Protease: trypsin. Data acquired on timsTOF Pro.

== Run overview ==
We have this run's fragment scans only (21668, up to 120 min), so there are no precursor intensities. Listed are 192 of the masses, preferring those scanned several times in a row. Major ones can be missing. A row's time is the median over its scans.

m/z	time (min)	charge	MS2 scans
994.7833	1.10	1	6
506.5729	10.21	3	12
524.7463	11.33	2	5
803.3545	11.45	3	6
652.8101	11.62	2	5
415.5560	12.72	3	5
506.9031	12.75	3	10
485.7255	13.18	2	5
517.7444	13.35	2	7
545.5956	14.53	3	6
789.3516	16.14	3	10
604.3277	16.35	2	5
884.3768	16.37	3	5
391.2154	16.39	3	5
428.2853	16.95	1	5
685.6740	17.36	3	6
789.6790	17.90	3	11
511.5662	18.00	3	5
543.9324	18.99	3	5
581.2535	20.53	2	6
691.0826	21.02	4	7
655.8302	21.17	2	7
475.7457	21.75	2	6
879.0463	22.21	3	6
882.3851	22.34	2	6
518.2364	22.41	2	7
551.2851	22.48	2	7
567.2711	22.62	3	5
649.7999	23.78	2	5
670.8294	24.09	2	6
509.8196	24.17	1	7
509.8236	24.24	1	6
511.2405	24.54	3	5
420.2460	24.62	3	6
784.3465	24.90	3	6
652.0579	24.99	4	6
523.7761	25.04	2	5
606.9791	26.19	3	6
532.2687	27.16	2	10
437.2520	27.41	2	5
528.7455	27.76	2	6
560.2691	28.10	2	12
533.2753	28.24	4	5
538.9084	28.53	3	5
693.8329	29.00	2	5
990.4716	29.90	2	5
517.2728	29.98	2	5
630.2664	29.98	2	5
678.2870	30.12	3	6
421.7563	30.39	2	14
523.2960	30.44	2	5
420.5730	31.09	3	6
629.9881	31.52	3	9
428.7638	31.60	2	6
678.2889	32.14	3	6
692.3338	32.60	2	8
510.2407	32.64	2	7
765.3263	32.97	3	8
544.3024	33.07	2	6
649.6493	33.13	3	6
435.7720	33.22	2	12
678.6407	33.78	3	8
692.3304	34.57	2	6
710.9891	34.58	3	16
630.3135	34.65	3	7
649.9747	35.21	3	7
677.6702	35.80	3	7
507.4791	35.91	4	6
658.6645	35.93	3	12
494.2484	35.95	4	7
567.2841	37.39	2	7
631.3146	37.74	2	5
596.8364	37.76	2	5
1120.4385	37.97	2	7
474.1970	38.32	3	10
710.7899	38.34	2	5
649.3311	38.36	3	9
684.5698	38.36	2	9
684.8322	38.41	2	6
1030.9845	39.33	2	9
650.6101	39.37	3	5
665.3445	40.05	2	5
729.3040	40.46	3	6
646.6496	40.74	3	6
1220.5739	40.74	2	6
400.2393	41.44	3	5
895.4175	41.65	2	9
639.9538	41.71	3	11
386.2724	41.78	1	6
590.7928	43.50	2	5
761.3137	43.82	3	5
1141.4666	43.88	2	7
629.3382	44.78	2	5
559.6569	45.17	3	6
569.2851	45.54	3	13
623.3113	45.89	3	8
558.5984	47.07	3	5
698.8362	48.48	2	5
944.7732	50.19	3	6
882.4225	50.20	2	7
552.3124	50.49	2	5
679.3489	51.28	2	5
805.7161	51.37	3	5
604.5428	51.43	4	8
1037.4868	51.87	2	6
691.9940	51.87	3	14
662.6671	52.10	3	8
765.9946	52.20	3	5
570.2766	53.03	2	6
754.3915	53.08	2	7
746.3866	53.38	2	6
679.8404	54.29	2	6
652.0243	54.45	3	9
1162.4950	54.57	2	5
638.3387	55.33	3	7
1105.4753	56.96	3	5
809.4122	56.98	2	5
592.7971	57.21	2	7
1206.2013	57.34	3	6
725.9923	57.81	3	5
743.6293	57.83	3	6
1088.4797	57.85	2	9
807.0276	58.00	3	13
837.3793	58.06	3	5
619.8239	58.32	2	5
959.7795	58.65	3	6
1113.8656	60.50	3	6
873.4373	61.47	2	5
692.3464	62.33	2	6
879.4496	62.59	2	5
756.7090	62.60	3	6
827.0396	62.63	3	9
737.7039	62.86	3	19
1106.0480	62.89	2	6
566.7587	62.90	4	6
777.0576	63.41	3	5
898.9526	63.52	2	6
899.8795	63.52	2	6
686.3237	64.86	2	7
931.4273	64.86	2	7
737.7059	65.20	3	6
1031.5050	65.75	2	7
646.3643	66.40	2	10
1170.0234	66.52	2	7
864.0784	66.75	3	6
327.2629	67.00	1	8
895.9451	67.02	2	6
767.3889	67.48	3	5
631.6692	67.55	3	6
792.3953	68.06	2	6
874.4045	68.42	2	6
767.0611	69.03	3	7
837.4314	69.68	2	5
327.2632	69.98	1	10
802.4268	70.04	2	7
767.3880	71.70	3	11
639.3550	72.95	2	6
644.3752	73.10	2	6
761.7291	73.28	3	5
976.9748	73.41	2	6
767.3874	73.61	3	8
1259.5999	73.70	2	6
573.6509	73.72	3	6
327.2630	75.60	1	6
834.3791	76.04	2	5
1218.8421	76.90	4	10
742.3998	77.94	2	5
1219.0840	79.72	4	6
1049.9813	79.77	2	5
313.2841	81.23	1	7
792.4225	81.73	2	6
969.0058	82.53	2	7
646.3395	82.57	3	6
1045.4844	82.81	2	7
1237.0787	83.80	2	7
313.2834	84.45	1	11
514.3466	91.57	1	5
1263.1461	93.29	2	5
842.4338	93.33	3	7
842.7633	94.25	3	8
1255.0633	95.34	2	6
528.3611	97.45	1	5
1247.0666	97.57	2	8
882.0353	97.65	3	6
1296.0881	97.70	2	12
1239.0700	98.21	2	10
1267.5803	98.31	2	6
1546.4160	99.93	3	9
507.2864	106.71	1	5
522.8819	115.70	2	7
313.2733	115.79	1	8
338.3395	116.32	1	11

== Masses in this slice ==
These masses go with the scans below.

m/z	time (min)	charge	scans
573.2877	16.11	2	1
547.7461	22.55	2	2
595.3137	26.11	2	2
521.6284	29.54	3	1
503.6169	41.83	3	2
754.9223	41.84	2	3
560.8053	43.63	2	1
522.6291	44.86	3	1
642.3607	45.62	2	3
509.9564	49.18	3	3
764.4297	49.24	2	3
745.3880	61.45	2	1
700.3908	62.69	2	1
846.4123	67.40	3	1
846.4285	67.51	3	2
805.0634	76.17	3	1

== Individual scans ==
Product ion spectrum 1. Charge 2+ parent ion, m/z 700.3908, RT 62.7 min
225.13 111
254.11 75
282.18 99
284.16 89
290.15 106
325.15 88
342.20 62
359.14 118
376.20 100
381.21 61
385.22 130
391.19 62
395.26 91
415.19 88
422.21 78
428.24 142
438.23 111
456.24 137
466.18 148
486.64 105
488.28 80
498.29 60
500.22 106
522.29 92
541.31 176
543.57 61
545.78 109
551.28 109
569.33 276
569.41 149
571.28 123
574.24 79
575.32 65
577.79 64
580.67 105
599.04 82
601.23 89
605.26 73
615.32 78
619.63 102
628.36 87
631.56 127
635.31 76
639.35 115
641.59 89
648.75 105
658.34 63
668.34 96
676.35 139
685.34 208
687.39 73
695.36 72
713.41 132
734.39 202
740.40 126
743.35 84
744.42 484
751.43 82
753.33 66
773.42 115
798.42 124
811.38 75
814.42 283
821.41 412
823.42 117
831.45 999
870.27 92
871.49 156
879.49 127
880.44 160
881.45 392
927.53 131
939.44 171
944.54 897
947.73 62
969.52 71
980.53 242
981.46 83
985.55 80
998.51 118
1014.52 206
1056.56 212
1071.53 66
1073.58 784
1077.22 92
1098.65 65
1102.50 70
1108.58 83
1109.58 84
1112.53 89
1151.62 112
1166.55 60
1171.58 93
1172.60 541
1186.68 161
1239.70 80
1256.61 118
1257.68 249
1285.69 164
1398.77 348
Candidate peptides: {"AAALELSGDLQLAK": "99%"}
Peaks accounted for: {"438.23": "b(5)-H2O", "456.24": "b(5)", "569.33": "b(6)", "687.39": "y(6)", "695.36": "b(8)-H2O", "744.42": "y(7)", "814.42": "y(8)-NH3", "831.45": "y(8)", "927.53": "y(9)-NH3", "944.54": "y(9)", "1056.56": "y(10)-NH3", "1073.58": "y(10)", "1186.68": "y(11)", "1239.70": "y(12)-H2O", "1257.68": "y(12)"}

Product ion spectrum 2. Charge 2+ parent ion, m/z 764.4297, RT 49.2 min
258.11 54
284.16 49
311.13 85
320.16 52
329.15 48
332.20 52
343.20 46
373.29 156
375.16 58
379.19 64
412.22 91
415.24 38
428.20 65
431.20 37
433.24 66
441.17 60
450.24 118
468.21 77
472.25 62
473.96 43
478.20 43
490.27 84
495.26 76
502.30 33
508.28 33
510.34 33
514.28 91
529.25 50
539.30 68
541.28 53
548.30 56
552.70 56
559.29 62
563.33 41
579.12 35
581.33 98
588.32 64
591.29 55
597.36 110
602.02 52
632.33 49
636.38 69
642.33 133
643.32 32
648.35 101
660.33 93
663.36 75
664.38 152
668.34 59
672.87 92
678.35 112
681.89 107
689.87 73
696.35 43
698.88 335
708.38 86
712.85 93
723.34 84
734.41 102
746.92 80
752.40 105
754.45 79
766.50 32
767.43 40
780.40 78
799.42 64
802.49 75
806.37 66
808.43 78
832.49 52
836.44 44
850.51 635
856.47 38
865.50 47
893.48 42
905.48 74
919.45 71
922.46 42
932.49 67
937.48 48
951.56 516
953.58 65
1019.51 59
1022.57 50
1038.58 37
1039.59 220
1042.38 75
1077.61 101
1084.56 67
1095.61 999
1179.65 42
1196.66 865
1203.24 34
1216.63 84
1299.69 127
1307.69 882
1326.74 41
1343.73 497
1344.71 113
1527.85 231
Candidate peptides: {"IAFTGSTPVGSHILK": "99%"}
Peaks accounted for: {"320.16": "internal AFT", "332.20": "b(3)", "373.29": "y(3)", "415.24": "b(4)-H2O", "433.24": "b(4)", "472.25": "b(5)-H2O", "490.27": "b(5)", "510.34": "y(4)", "539.30": "y(11)-H2O++", "548.30": "y(11)++", "559.29": "b(6)-H2O", "597.36": "y(5)", "636.38": "y(6)-H2O", "660.33": "b(7)-H2O", "663.36": "y(13)-H2O++", "678.35": "b(7)", "698.88": "y(14)-H2O++", "850.51": "y(8)", "951.56": "y(9)", "1038.58": "y(10)", "1077.61": "y(11)-H2O", "1095.61": "y(11)", "1179.65": "y(12)-NH3", "1196.66": "y(12)", "1343.73": "y(13)", "1527.85": "precursor"}

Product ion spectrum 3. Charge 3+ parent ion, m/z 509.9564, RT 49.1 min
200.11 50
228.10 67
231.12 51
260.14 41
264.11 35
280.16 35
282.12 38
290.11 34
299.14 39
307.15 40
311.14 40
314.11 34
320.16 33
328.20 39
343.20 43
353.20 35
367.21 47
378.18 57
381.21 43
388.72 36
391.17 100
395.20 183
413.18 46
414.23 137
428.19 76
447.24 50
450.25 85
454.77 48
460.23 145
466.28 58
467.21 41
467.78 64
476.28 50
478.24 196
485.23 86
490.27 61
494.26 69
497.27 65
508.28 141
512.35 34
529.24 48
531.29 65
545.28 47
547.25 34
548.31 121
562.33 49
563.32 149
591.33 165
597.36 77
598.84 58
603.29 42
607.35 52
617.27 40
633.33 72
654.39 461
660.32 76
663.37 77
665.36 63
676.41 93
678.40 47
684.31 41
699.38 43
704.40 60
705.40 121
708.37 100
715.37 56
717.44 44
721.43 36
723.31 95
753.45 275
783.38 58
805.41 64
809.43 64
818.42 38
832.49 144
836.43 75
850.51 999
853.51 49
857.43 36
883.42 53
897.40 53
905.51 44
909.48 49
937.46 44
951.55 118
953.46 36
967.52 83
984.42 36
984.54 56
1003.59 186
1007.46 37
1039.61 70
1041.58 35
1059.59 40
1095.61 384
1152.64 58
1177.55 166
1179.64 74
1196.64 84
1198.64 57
The same neutral mass as scan 2, at another charge and at about the same time. Shared peaks include that scan's b(5), y(5), y(8), y(9), y(11) and y(11)++.
Candidate peptides: {"IAFTGSTPVGSHILK": "99%"}
Peaks accounted for: {"395.20": "internal GSHI", "476.28": "y(9)++", "478.24": "internal PVGSH", "490.27": "b(5)", "548.31": "y(11)++", "597.36": "y(5)", "598.84": "y(12)++", "654.39": "y(6)", "663.37": "y(13)-H2O++", "699.38": "y(14)-NH3++", "753.45": "y(7)", "832.49": "y(8)-H2O", "850.51": "y(8)", "951.55": "y(9)", "1095.61": "y(11)", "1179.64": "y(12)-NH3", "1196.64": "y(12)"}

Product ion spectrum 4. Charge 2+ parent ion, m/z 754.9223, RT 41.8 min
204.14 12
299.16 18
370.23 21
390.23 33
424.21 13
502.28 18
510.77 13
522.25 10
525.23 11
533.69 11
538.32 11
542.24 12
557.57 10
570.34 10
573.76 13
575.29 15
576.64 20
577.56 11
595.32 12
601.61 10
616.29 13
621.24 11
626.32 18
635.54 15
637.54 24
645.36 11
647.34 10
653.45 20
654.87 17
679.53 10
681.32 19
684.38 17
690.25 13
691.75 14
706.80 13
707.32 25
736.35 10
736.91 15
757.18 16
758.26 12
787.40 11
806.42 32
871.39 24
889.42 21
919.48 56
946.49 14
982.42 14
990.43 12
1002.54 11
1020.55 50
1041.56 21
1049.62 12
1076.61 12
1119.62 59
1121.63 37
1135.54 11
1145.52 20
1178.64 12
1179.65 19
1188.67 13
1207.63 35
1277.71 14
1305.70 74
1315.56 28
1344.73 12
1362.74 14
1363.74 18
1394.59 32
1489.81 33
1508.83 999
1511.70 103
Candidate peptides: {"YRIQSTGITVSVGK": "98%"}
Peaks accounted for: {"390.23": "y(4)", "510.77": "b(9)++", "595.32": "b(11)-NH3++", "806.42": "b(7)", "919.48": "b(8)", "1002.54": "b(9)-H2O", "1020.55": "b(9)", "1076.61": "y(11)", "1119.62": "b(10)", "1305.70": "b(12)", "1344.73": "b(13)-H2O", "1362.74": "b(13)", "1363.74": "b(13) isotope"}

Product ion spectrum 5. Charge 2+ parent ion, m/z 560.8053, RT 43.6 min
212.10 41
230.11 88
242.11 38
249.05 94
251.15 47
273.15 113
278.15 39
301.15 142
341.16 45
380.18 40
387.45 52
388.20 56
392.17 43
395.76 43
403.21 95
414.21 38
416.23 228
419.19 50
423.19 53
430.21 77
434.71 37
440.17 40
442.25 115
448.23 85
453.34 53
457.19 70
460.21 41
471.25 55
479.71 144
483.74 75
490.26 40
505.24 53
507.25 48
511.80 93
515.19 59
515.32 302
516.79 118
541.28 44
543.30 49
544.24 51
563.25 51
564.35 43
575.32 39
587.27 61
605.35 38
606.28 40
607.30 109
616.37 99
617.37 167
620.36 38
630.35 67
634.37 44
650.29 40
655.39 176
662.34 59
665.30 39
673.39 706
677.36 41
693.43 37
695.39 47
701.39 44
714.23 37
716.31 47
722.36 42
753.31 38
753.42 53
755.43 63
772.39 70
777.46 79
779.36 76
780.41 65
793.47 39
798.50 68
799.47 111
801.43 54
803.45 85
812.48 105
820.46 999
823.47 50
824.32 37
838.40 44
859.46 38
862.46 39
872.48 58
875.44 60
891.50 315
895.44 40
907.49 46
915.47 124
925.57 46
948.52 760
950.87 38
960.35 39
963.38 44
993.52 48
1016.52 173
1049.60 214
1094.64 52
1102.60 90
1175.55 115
Candidate peptides: {"ATGAFGTVLAGR": "99%"}
Peaks accounted for: {"212.10": "b(3)-H2O", "230.11": "b(3)", "273.15": "a(4)", "301.15": "b(4)", "430.21": "b(5)-H2O", "505.24": "b(6)", "515.32": "y(5)", "606.28": "b(7)", "616.37": "y(6)", "655.39": "y(7)-H2O", "673.39": "y(7)", "803.45": "y(8)-NH3", "820.46": "y(8)", "891.50": "y(9)", "948.52": "y(10)"}

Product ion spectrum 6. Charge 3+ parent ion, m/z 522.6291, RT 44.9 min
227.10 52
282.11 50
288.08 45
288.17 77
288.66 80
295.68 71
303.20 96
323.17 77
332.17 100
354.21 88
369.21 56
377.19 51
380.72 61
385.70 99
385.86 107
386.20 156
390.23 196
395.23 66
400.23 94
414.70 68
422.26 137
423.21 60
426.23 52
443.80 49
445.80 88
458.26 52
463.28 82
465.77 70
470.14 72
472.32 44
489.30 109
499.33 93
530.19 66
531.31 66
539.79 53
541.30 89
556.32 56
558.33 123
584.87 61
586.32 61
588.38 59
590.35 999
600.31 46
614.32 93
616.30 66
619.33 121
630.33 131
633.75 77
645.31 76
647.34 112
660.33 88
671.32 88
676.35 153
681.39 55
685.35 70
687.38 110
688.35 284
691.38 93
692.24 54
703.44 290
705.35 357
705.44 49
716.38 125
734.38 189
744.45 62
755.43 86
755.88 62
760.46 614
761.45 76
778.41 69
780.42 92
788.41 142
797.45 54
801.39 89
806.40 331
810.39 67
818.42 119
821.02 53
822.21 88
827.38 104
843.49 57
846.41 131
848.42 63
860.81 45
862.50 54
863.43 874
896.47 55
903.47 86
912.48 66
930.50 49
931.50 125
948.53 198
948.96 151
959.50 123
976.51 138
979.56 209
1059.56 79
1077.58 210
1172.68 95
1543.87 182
Against scan 4, the neutral mass is about 57.04 Da heavier. The peaks in common include scan 4's y(4). Moved by the same mass: scan 4's b(7) to 863.43, b(8) to 976.51, b(9) to 1077.58.
Candidate peptides: {"[Carbamidomethyl]-YRIQSTGITVSVGK": "65%"}
Peaks accounted for: {"295.68": "y(6)++", "303.20": "y(3)", "377.19": "b(2)", "390.23": "y(4)", "422.26": "y(9)-H2O++", "423.21": "b(7)-H2O++", "465.77": "y(10)-H2O++", "489.30": "y(5)", "590.35": "y(6)", "688.35": "b(5)-NH3", "703.44": "y(7)", "705.35": "b(5)", "760.46": "y(8)", "788.41": "b(6)-H2O", "806.40": "b(6)", "843.49": "y(9)-H2O", "846.41": "b(7)-NH3", "863.43": "b(7)", "931.50": "y(10)-NH3", "948.53": "y(10)", "959.50": "b(8)-NH3", "976.51": "b(8)", "1059.56": "b(9)-H2O", "1077.58": "b(9)"}

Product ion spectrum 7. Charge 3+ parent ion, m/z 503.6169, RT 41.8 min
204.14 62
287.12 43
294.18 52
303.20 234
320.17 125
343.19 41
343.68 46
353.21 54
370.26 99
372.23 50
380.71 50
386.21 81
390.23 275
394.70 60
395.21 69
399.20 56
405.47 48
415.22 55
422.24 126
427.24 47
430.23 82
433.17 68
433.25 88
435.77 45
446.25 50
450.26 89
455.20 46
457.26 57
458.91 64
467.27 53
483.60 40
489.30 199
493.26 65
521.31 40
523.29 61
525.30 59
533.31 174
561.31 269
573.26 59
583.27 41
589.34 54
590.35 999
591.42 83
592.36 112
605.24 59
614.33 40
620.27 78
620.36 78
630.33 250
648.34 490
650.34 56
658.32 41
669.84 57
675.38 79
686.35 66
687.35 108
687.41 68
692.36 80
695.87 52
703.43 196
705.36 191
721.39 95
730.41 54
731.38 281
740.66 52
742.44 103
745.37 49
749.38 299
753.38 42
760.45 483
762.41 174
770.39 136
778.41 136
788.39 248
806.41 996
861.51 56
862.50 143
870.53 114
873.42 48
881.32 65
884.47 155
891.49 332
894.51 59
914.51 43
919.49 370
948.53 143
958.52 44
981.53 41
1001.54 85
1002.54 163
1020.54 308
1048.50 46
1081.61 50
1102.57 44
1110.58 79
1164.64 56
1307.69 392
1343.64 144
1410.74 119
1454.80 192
Same neutral mass as scan 4, at another charge and at about the same time. Recurring here: scan 4's b(7), b(8), b(9) and y(4).
Candidate peptides: {"YRIQSTGITVSVGK": "99%"}
Peaks accounted for: {"204.14": "y(2)", "303.20": "y(3)", "320.17": "b(2)", "343.19": "internal VSVG", "372.23": "y(4)-H2O", "390.23": "y(4)", "394.70": "b(7)-H2O++", "433.25": "b(3)", "489.30": "y(5)", "533.31": "a(4)", "561.31": "b(4)", "590.35": "y(6)", "630.33": "b(5)-H2O", "648.34": "b(5)", "703.43": "y(7)", "721.39": "a(6)", "731.38": "b(6)-H2O", "742.44": "y(8)-H2O", "749.38": "b(6)", "760.45": "y(8)", "778.41": "a(7)", "788.39": "b(7)-H2O", "806.41": "b(7)", "861.51": "y(9)", "891.49": "a(8)", "919.49": "b(8)", "948.53": "y(10)", "1002.54": "b(9)-H2O", "1020.54": "b(9)", "1102.57": "b(10)-NH3"}

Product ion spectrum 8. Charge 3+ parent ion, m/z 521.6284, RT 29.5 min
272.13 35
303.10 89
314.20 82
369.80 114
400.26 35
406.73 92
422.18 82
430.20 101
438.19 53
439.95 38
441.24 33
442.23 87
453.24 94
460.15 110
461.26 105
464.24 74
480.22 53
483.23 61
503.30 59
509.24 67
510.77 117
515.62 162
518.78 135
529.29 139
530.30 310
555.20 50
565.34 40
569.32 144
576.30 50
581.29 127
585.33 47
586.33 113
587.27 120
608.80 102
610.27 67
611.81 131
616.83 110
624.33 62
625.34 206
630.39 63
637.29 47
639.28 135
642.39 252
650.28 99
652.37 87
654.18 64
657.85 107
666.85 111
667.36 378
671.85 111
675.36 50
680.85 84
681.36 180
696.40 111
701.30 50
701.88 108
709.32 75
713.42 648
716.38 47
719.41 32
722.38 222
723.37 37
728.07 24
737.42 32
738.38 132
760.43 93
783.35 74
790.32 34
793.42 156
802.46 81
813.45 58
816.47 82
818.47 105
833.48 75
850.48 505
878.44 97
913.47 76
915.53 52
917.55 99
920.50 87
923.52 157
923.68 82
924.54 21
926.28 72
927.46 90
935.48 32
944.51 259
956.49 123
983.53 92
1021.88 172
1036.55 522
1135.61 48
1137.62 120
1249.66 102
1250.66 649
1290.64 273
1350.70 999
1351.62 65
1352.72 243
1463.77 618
Candidate peptides: {"VLTGGVDAHALERPK": "99%"}
Peaks accounted for: {"400.26": "y(3)", "461.26": "y(8)++", "515.62": "precursor-H2O+++", "518.78": "y(9)++", "624.33": "b(7)-H2O", "642.39": "y(5)", "666.85": "y(13)-H2O++", "696.40": "y(6)-NH3", "713.42": "y(6)", "850.48": "y(7)", "1036.55": "y(9)", "1135.61": "y(10)", "1249.66": "y(12)", "1350.70": "y(13)", "1463.77": "y(14)"}

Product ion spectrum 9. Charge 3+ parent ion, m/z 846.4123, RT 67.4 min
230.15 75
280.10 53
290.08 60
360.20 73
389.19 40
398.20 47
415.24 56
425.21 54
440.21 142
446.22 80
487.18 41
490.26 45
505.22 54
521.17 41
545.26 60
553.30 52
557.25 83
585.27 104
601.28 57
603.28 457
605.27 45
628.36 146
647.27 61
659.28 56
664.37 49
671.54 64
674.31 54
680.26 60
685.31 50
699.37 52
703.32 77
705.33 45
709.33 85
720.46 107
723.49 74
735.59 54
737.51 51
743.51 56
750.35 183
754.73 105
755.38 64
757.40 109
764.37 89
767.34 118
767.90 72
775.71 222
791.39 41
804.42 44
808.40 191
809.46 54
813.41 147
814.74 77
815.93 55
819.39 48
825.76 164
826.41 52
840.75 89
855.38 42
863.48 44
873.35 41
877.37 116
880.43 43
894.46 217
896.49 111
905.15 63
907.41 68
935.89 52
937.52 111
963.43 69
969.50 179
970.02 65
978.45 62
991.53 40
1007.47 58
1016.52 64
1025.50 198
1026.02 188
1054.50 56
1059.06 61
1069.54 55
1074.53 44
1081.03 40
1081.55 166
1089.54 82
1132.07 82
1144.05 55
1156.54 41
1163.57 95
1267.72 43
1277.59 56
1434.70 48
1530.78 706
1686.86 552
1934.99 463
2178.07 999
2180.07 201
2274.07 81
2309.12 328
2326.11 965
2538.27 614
Candidate peptides: {"VLM[Oxidation]QDFTGVPGAVDLASM[Oxidation]RDAIAK": "90%"}
Peaks accounted for: {"360.20": "b(3)", "440.21": "internal PGAVD", "585.27": "b(5)-H2O", "603.28": "b(5)", "750.35": "b(6)", "757.40": "y(15)-NH3++", "775.71": "y(22)+++", "840.75": "precursor-NH3+++", "894.46": "y(18)++", "1007.47": "b(9)", "1016.52": "y(20)-H2O++", "1025.50": "y(20)++", "1074.53": "y(10)-NH3", "1081.03": "y(21)-NH3++", "1089.54": "y(21)++", "1530.78": "y(15)", "1686.86": "y(17)", "1934.99": "y(19)", "2178.07": "y(21)"}

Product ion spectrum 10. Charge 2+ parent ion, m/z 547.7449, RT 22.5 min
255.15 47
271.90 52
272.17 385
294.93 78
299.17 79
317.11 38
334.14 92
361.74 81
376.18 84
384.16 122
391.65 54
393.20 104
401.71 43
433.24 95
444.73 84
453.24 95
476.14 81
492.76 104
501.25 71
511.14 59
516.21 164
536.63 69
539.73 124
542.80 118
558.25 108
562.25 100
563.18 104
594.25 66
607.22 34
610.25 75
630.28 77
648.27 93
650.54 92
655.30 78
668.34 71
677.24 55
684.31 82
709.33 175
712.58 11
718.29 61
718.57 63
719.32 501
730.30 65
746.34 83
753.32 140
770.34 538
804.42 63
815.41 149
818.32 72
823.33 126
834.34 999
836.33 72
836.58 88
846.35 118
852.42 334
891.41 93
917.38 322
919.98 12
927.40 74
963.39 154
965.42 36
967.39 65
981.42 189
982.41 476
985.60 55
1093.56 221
Candidate peptides: {"IFDAM[Oxidation]NDPR": "99%"}
Peaks accounted for: {"255.15": "y(2)-NH3", "272.17": "y(2)", "334.14": "internal FDA", "501.25": "y(4)", "594.25": "b(5)", "648.27": "y(5)", "719.32": "y(6)", "770.34": "y(7)-CH4SO", "823.33": "b(7)", "834.34": "y(7)", "963.39": "y(8)-H2O", "981.42": "y(8)"}

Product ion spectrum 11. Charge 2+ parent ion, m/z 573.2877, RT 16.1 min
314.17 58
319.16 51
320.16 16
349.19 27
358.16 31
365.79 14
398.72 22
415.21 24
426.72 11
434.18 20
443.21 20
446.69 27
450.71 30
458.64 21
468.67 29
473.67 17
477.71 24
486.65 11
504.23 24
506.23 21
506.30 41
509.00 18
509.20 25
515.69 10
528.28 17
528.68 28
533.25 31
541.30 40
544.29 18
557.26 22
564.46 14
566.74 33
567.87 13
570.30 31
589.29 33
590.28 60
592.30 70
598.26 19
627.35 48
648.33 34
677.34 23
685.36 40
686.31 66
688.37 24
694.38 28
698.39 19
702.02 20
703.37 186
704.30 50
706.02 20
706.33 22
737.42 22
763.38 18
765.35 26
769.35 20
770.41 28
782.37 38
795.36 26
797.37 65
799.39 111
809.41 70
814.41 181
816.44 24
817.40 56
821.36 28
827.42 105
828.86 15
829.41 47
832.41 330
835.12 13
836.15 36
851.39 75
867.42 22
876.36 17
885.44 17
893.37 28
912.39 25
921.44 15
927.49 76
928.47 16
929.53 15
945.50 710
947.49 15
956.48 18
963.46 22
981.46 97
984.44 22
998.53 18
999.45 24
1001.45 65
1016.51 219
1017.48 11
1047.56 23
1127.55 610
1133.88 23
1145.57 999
Candidate peptides: {"EALELRDGDK": "99%"}
Peaks accounted for: {"314.17": "b(3)", "319.16": "y(3)", "443.21": "b(4)", "590.28": "y(5)", "685.36": "y(6)-H2O", "694.38": "b(6)-H2O", "703.37": "y(6)", "809.41": "b(7)-H2O", "814.41": "y(7)-H2O", "827.42": "b(7)", "832.41": "y(7)", "867.42": "b(8)-NH3", "927.49": "y(8)-H2O", "928.47": "y(8)-NH3", "945.50": "y(8)", "981.46": "b(9)-H2O", "998.53": "y(9)-H2O", "1145.57": "precursor"}

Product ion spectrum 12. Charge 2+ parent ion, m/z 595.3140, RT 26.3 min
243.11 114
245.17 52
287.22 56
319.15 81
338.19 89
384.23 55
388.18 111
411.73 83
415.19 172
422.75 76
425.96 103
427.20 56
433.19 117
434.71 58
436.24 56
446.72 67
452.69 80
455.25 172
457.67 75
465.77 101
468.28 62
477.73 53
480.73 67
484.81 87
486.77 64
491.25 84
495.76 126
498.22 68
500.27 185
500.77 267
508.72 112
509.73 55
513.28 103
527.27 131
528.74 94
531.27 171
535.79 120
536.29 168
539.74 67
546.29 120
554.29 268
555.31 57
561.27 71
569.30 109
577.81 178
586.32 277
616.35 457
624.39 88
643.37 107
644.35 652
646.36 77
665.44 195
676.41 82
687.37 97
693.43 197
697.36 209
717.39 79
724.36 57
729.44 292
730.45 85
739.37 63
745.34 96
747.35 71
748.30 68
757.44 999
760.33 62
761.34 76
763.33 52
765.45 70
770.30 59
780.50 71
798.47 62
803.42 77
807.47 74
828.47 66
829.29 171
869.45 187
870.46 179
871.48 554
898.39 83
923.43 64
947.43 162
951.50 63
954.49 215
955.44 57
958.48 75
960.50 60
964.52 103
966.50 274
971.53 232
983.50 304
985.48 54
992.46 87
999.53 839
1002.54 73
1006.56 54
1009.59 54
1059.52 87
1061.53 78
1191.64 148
Candidate peptides: {"IRNM[Oxidation]LINQAT": "99%"}
Peaks accounted for: {"384.23": "b(3)", "415.19": "y(4)-H2O", "500.27": "b(8)++", "527.27": "b(9)-NH3++", "531.27": "b(4)", "535.79": "b(9)++", "546.29": "y(5)", "586.32": "precursor-H2O++", "616.35": "a(5)", "644.35": "b(5)", "693.43": "b(6)-CH4SO", "729.44": "a(6)", "757.44": "b(6)", "871.48": "b(7)", "1059.52": "y(9)-NH3"}

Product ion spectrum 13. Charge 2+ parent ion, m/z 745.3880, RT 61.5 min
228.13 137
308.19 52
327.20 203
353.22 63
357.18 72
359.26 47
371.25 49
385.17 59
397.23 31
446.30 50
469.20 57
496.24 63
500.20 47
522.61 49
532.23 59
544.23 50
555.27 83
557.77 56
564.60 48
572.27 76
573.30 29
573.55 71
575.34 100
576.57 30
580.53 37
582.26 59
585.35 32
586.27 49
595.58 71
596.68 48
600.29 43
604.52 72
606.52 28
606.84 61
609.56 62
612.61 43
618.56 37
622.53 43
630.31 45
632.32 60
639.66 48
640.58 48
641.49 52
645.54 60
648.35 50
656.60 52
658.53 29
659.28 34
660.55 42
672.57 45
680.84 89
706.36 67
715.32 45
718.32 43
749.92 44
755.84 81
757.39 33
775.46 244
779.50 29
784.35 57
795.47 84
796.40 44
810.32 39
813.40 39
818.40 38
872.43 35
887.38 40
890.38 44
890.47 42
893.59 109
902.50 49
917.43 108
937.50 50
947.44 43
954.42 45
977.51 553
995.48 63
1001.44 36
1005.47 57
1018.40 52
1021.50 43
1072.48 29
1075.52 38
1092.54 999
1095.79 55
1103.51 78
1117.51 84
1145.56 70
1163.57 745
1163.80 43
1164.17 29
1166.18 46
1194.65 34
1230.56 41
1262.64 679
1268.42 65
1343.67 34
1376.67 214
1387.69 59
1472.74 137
Candidate peptides: {"LNVADSDSIESVIK": "99%"}
Peaks accounted for: {"228.13": "b(2)", "327.20": "b(3)", "359.26": "y(3)", "446.30": "y(4)", "496.24": "b(5)-NH3", "575.34": "y(5)", "600.29": "b(6)", "715.32": "b(7)", "775.46": "y(7)", "784.35": "b(8)-H2O", "890.47": "y(8)", "977.51": "y(9)", "1075.52": "y(10)-NH3", "1092.54": "y(10)", "1145.56": "y(11)-H2O", "1163.57": "y(11)", "1262.64": "y(12)", "1343.67": "b(13)", "1376.67": "y(13)"}

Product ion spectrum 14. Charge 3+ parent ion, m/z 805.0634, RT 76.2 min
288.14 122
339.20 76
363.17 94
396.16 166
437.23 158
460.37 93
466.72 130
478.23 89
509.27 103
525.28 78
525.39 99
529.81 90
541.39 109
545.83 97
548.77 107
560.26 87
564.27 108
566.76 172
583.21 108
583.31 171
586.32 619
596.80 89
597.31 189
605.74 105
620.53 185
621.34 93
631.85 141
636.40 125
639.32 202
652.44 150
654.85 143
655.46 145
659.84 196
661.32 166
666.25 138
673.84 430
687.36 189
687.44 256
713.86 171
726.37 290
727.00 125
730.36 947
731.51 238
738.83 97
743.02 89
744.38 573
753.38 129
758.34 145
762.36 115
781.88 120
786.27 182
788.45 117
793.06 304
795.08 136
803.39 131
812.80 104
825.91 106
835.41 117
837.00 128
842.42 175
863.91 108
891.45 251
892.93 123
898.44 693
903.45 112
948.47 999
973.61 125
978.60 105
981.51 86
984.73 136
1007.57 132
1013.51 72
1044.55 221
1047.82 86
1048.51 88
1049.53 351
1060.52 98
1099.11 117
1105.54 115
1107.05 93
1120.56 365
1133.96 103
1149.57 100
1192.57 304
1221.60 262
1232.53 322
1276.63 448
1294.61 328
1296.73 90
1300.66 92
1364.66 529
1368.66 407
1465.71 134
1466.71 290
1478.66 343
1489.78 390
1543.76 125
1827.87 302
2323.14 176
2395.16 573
Candidate peptides: {"M[Oxidation]RAGGAGIPAFFTATGFGTPVGEGK": "99%"}
Peaks accounted for: {"339.20": "internal AGIP", "363.17": "internal TGFG", "437.23": "y(9)-H2O++", "560.26": "b(6)", "586.32": "y(6)", "596.80": "b(12)++", "673.84": "b(14)-H2O++", "687.36": "y(7)", "726.37": "y(8)-H2O", "730.36": "b(8)", "744.38": "y(8)", "835.41": "b(17)++", "842.42": "y(17)++", "863.91": "b(18)++", "891.45": "y(9)", "898.44": "b(10)", "948.47": "y(10)", "1049.53": "y(11)", "1105.54": "b(23)++", "1120.56": "y(12)", "1192.57": "b(12)", "1221.60": "y(13)", "1364.66": "b(14)", "1368.66": "y(14)", "1465.71": "b(15)", "1827.87": "b(19)"}

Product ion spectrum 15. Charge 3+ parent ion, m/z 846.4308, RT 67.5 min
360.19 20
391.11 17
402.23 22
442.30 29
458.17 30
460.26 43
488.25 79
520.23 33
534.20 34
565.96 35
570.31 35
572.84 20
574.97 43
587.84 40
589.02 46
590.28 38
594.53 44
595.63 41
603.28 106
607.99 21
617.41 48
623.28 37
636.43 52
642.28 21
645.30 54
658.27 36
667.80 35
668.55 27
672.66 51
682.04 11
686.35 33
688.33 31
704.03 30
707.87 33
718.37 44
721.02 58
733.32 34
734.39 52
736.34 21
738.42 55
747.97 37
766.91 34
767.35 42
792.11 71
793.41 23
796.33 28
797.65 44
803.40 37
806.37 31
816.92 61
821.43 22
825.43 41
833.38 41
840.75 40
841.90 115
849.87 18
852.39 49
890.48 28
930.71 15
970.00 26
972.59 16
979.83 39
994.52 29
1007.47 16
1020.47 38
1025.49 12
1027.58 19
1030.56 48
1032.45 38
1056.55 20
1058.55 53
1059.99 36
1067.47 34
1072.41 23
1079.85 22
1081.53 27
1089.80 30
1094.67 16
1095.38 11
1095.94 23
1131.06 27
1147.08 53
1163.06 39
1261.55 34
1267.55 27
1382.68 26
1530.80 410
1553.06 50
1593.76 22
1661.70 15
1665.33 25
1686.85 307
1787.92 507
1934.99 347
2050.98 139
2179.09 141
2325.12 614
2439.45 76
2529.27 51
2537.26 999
Same precursor as scan 9 and at about the same time. Recurring here: that scan's b(3), b(5), b(9), y(15), y(17) and y(19).
Candidate peptides: {"VLM[Oxidation]QDFTGVPGAVDLASM[Oxidation]RDAIAK": "90%"}
Peaks accounted for: {"360.19": "b(3)", "488.25": "b(4)", "603.28": "b(5)", "733.32": "b(6)-NH3", "803.40": "y(7)-NH3", "833.38": "b(7)-H2O", "840.75": "precursor-NH3+++", "1007.47": "b(9)", "1027.58": "y(10)-CH4SO", "1059.99": "b(20)-NH3++", "1131.06": "y(22)-CH4SO++", "1163.06": "y(22)++", "1382.68": "b(14)-CH4SO", "1530.80": "y(15)", "1686.85": "y(17)", "1787.92": "y(18)", "1934.99": "y(19)", "2325.12": "y(22)", "2537.26": "precursor"}

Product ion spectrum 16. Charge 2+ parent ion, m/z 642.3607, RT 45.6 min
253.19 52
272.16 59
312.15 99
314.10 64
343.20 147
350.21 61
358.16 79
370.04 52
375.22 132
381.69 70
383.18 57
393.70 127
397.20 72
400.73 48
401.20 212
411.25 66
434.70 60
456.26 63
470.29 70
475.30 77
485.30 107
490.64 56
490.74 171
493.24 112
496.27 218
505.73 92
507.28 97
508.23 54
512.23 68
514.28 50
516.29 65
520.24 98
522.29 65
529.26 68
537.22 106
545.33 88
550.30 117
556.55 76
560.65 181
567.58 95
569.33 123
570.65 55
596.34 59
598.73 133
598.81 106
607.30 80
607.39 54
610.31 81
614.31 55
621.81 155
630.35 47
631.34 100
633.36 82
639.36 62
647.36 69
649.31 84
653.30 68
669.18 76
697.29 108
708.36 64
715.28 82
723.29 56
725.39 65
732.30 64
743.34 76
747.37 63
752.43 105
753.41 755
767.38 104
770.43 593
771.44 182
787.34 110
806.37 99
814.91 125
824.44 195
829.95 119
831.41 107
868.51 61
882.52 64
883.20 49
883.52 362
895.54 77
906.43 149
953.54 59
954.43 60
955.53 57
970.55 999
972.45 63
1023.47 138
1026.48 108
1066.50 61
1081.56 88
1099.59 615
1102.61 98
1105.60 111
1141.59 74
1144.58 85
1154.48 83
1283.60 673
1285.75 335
Candidate peptides: {"ALESIQPAVEVK": "99%"}
Peaks accounted for: {"375.22": "y(3)", "383.18": "b(4)-H2O", "401.20": "b(4)", "496.27": "b(5)-H2O", "514.28": "b(5)", "545.33": "y(5)", "550.30": "y(10)++", "633.36": "precursor-H2O++", "752.43": "y(7)-H2O", "753.41": "y(7)-NH3", "770.43": "y(7)", "883.52": "y(8)", "970.55": "y(9)", "1099.59": "y(10)"}

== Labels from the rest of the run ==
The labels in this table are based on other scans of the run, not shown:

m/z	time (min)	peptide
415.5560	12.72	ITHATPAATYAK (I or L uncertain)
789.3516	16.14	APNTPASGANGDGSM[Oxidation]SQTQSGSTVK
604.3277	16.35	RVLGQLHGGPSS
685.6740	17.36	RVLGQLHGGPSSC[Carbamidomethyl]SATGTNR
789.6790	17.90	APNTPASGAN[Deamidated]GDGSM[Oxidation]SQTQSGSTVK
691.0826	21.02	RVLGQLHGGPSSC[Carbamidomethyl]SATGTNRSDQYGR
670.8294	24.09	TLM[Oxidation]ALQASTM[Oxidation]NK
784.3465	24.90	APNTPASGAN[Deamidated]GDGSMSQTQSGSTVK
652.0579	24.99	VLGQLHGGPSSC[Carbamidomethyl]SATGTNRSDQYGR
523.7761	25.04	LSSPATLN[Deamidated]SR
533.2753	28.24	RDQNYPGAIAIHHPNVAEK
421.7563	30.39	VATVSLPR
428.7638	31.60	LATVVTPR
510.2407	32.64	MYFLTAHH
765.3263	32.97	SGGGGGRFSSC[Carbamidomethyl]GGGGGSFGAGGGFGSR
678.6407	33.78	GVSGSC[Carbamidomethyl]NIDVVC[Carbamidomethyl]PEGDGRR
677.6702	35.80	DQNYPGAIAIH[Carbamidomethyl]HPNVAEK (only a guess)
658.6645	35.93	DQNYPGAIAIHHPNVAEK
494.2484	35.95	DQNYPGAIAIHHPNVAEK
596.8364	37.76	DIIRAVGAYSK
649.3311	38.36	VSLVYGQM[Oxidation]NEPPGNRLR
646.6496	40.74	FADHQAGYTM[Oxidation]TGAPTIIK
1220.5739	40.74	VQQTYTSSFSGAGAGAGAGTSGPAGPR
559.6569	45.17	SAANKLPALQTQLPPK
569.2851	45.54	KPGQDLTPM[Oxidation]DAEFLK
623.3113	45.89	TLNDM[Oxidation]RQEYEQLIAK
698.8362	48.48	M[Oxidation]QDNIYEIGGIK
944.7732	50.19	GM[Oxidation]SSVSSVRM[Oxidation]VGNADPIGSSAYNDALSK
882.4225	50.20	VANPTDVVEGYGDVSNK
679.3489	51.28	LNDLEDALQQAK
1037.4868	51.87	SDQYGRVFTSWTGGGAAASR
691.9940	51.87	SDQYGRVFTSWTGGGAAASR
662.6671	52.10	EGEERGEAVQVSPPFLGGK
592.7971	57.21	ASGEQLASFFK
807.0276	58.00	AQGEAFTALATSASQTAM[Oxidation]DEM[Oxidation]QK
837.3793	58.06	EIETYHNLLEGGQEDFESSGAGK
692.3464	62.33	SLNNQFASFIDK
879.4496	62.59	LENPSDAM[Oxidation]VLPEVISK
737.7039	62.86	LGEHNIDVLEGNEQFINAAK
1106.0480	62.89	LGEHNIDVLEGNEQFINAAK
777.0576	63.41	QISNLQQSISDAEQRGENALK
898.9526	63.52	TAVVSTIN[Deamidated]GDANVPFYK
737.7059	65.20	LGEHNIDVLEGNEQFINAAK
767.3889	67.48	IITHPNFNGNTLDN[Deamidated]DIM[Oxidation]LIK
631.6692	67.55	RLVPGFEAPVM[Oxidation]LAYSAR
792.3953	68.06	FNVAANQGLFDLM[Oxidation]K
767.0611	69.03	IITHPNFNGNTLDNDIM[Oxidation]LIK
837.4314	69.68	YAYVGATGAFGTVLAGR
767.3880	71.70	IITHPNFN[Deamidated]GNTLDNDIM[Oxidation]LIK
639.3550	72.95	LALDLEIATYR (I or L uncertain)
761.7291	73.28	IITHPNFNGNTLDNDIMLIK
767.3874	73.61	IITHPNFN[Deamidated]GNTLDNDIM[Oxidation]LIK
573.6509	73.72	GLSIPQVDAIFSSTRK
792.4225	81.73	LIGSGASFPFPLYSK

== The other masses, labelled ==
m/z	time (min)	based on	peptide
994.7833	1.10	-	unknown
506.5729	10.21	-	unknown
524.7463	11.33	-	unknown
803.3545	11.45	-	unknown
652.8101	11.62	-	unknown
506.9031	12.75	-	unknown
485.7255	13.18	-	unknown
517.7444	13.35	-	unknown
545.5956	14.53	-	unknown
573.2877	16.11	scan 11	EALELRDGDK
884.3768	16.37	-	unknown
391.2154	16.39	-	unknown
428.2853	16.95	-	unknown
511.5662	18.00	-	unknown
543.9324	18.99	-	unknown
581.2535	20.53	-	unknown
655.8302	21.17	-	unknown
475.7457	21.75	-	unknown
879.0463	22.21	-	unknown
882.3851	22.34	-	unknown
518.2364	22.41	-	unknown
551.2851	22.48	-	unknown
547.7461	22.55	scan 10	IFDAM[Oxidation]NDPR
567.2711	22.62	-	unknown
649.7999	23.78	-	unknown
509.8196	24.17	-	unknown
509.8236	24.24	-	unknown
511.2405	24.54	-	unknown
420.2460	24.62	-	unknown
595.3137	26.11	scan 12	IRNM[Oxidation]LINQAT
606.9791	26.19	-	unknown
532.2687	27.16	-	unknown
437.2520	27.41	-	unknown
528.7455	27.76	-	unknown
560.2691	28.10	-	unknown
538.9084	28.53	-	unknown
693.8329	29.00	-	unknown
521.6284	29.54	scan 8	VLTGGVDAHALERPK
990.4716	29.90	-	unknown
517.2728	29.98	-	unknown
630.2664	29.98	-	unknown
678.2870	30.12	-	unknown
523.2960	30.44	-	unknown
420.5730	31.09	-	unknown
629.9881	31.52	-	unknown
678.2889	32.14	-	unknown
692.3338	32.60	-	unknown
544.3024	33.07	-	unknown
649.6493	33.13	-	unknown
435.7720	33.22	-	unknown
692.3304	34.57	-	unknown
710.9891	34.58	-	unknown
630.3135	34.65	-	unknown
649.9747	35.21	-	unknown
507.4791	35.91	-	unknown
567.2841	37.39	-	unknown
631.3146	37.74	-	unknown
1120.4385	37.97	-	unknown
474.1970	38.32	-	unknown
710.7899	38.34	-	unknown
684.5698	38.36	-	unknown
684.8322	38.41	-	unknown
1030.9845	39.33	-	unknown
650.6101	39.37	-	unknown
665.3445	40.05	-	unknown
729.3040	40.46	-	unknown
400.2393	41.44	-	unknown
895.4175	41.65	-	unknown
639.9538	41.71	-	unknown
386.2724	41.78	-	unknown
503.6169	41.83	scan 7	YRIQSTGITVSVGK
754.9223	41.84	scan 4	YRIQSTGITVSVGK
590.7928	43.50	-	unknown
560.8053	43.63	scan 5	ATGAFGTVLAGR
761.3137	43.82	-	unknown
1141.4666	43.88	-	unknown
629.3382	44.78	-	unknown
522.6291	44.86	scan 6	[Carbamidomethyl]-YRIQSTGITVSVGK (uncertain)
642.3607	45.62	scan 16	ALESIQPAVEVK
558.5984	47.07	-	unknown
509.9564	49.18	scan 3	IAFTGSTPVGSHILK
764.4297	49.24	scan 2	IAFTGSTPVGSHILK
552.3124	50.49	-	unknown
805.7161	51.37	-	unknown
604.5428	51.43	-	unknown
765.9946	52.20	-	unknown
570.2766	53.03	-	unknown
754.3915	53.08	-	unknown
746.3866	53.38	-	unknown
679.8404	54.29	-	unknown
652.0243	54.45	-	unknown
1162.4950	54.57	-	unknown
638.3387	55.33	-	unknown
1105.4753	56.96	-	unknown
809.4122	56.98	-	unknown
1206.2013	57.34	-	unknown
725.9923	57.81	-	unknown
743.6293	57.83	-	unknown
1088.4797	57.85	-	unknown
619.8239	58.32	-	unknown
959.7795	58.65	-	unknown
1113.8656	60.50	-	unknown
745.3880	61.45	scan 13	LNVADSDSIESVIK
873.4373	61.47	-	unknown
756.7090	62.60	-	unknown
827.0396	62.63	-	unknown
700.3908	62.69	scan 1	AAALELSGDLQLAK
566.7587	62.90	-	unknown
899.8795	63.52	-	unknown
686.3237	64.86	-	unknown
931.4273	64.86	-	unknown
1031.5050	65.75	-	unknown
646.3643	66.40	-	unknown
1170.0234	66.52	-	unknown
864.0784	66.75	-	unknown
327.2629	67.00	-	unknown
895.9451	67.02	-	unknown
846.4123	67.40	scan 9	VLM[Oxidation]QDFTGVPGAVDLASM[Oxidation]RDAIAK
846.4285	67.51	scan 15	VLM[Oxidation]QDFTGVPGAVDLASM[Oxidation]RDAIAK
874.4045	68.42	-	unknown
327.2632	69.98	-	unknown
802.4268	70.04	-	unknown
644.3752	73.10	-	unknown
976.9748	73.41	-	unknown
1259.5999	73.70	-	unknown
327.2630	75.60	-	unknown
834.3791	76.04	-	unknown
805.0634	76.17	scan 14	M[Oxidation]RAGGAGIPAFFTATGFGTPVGEGK
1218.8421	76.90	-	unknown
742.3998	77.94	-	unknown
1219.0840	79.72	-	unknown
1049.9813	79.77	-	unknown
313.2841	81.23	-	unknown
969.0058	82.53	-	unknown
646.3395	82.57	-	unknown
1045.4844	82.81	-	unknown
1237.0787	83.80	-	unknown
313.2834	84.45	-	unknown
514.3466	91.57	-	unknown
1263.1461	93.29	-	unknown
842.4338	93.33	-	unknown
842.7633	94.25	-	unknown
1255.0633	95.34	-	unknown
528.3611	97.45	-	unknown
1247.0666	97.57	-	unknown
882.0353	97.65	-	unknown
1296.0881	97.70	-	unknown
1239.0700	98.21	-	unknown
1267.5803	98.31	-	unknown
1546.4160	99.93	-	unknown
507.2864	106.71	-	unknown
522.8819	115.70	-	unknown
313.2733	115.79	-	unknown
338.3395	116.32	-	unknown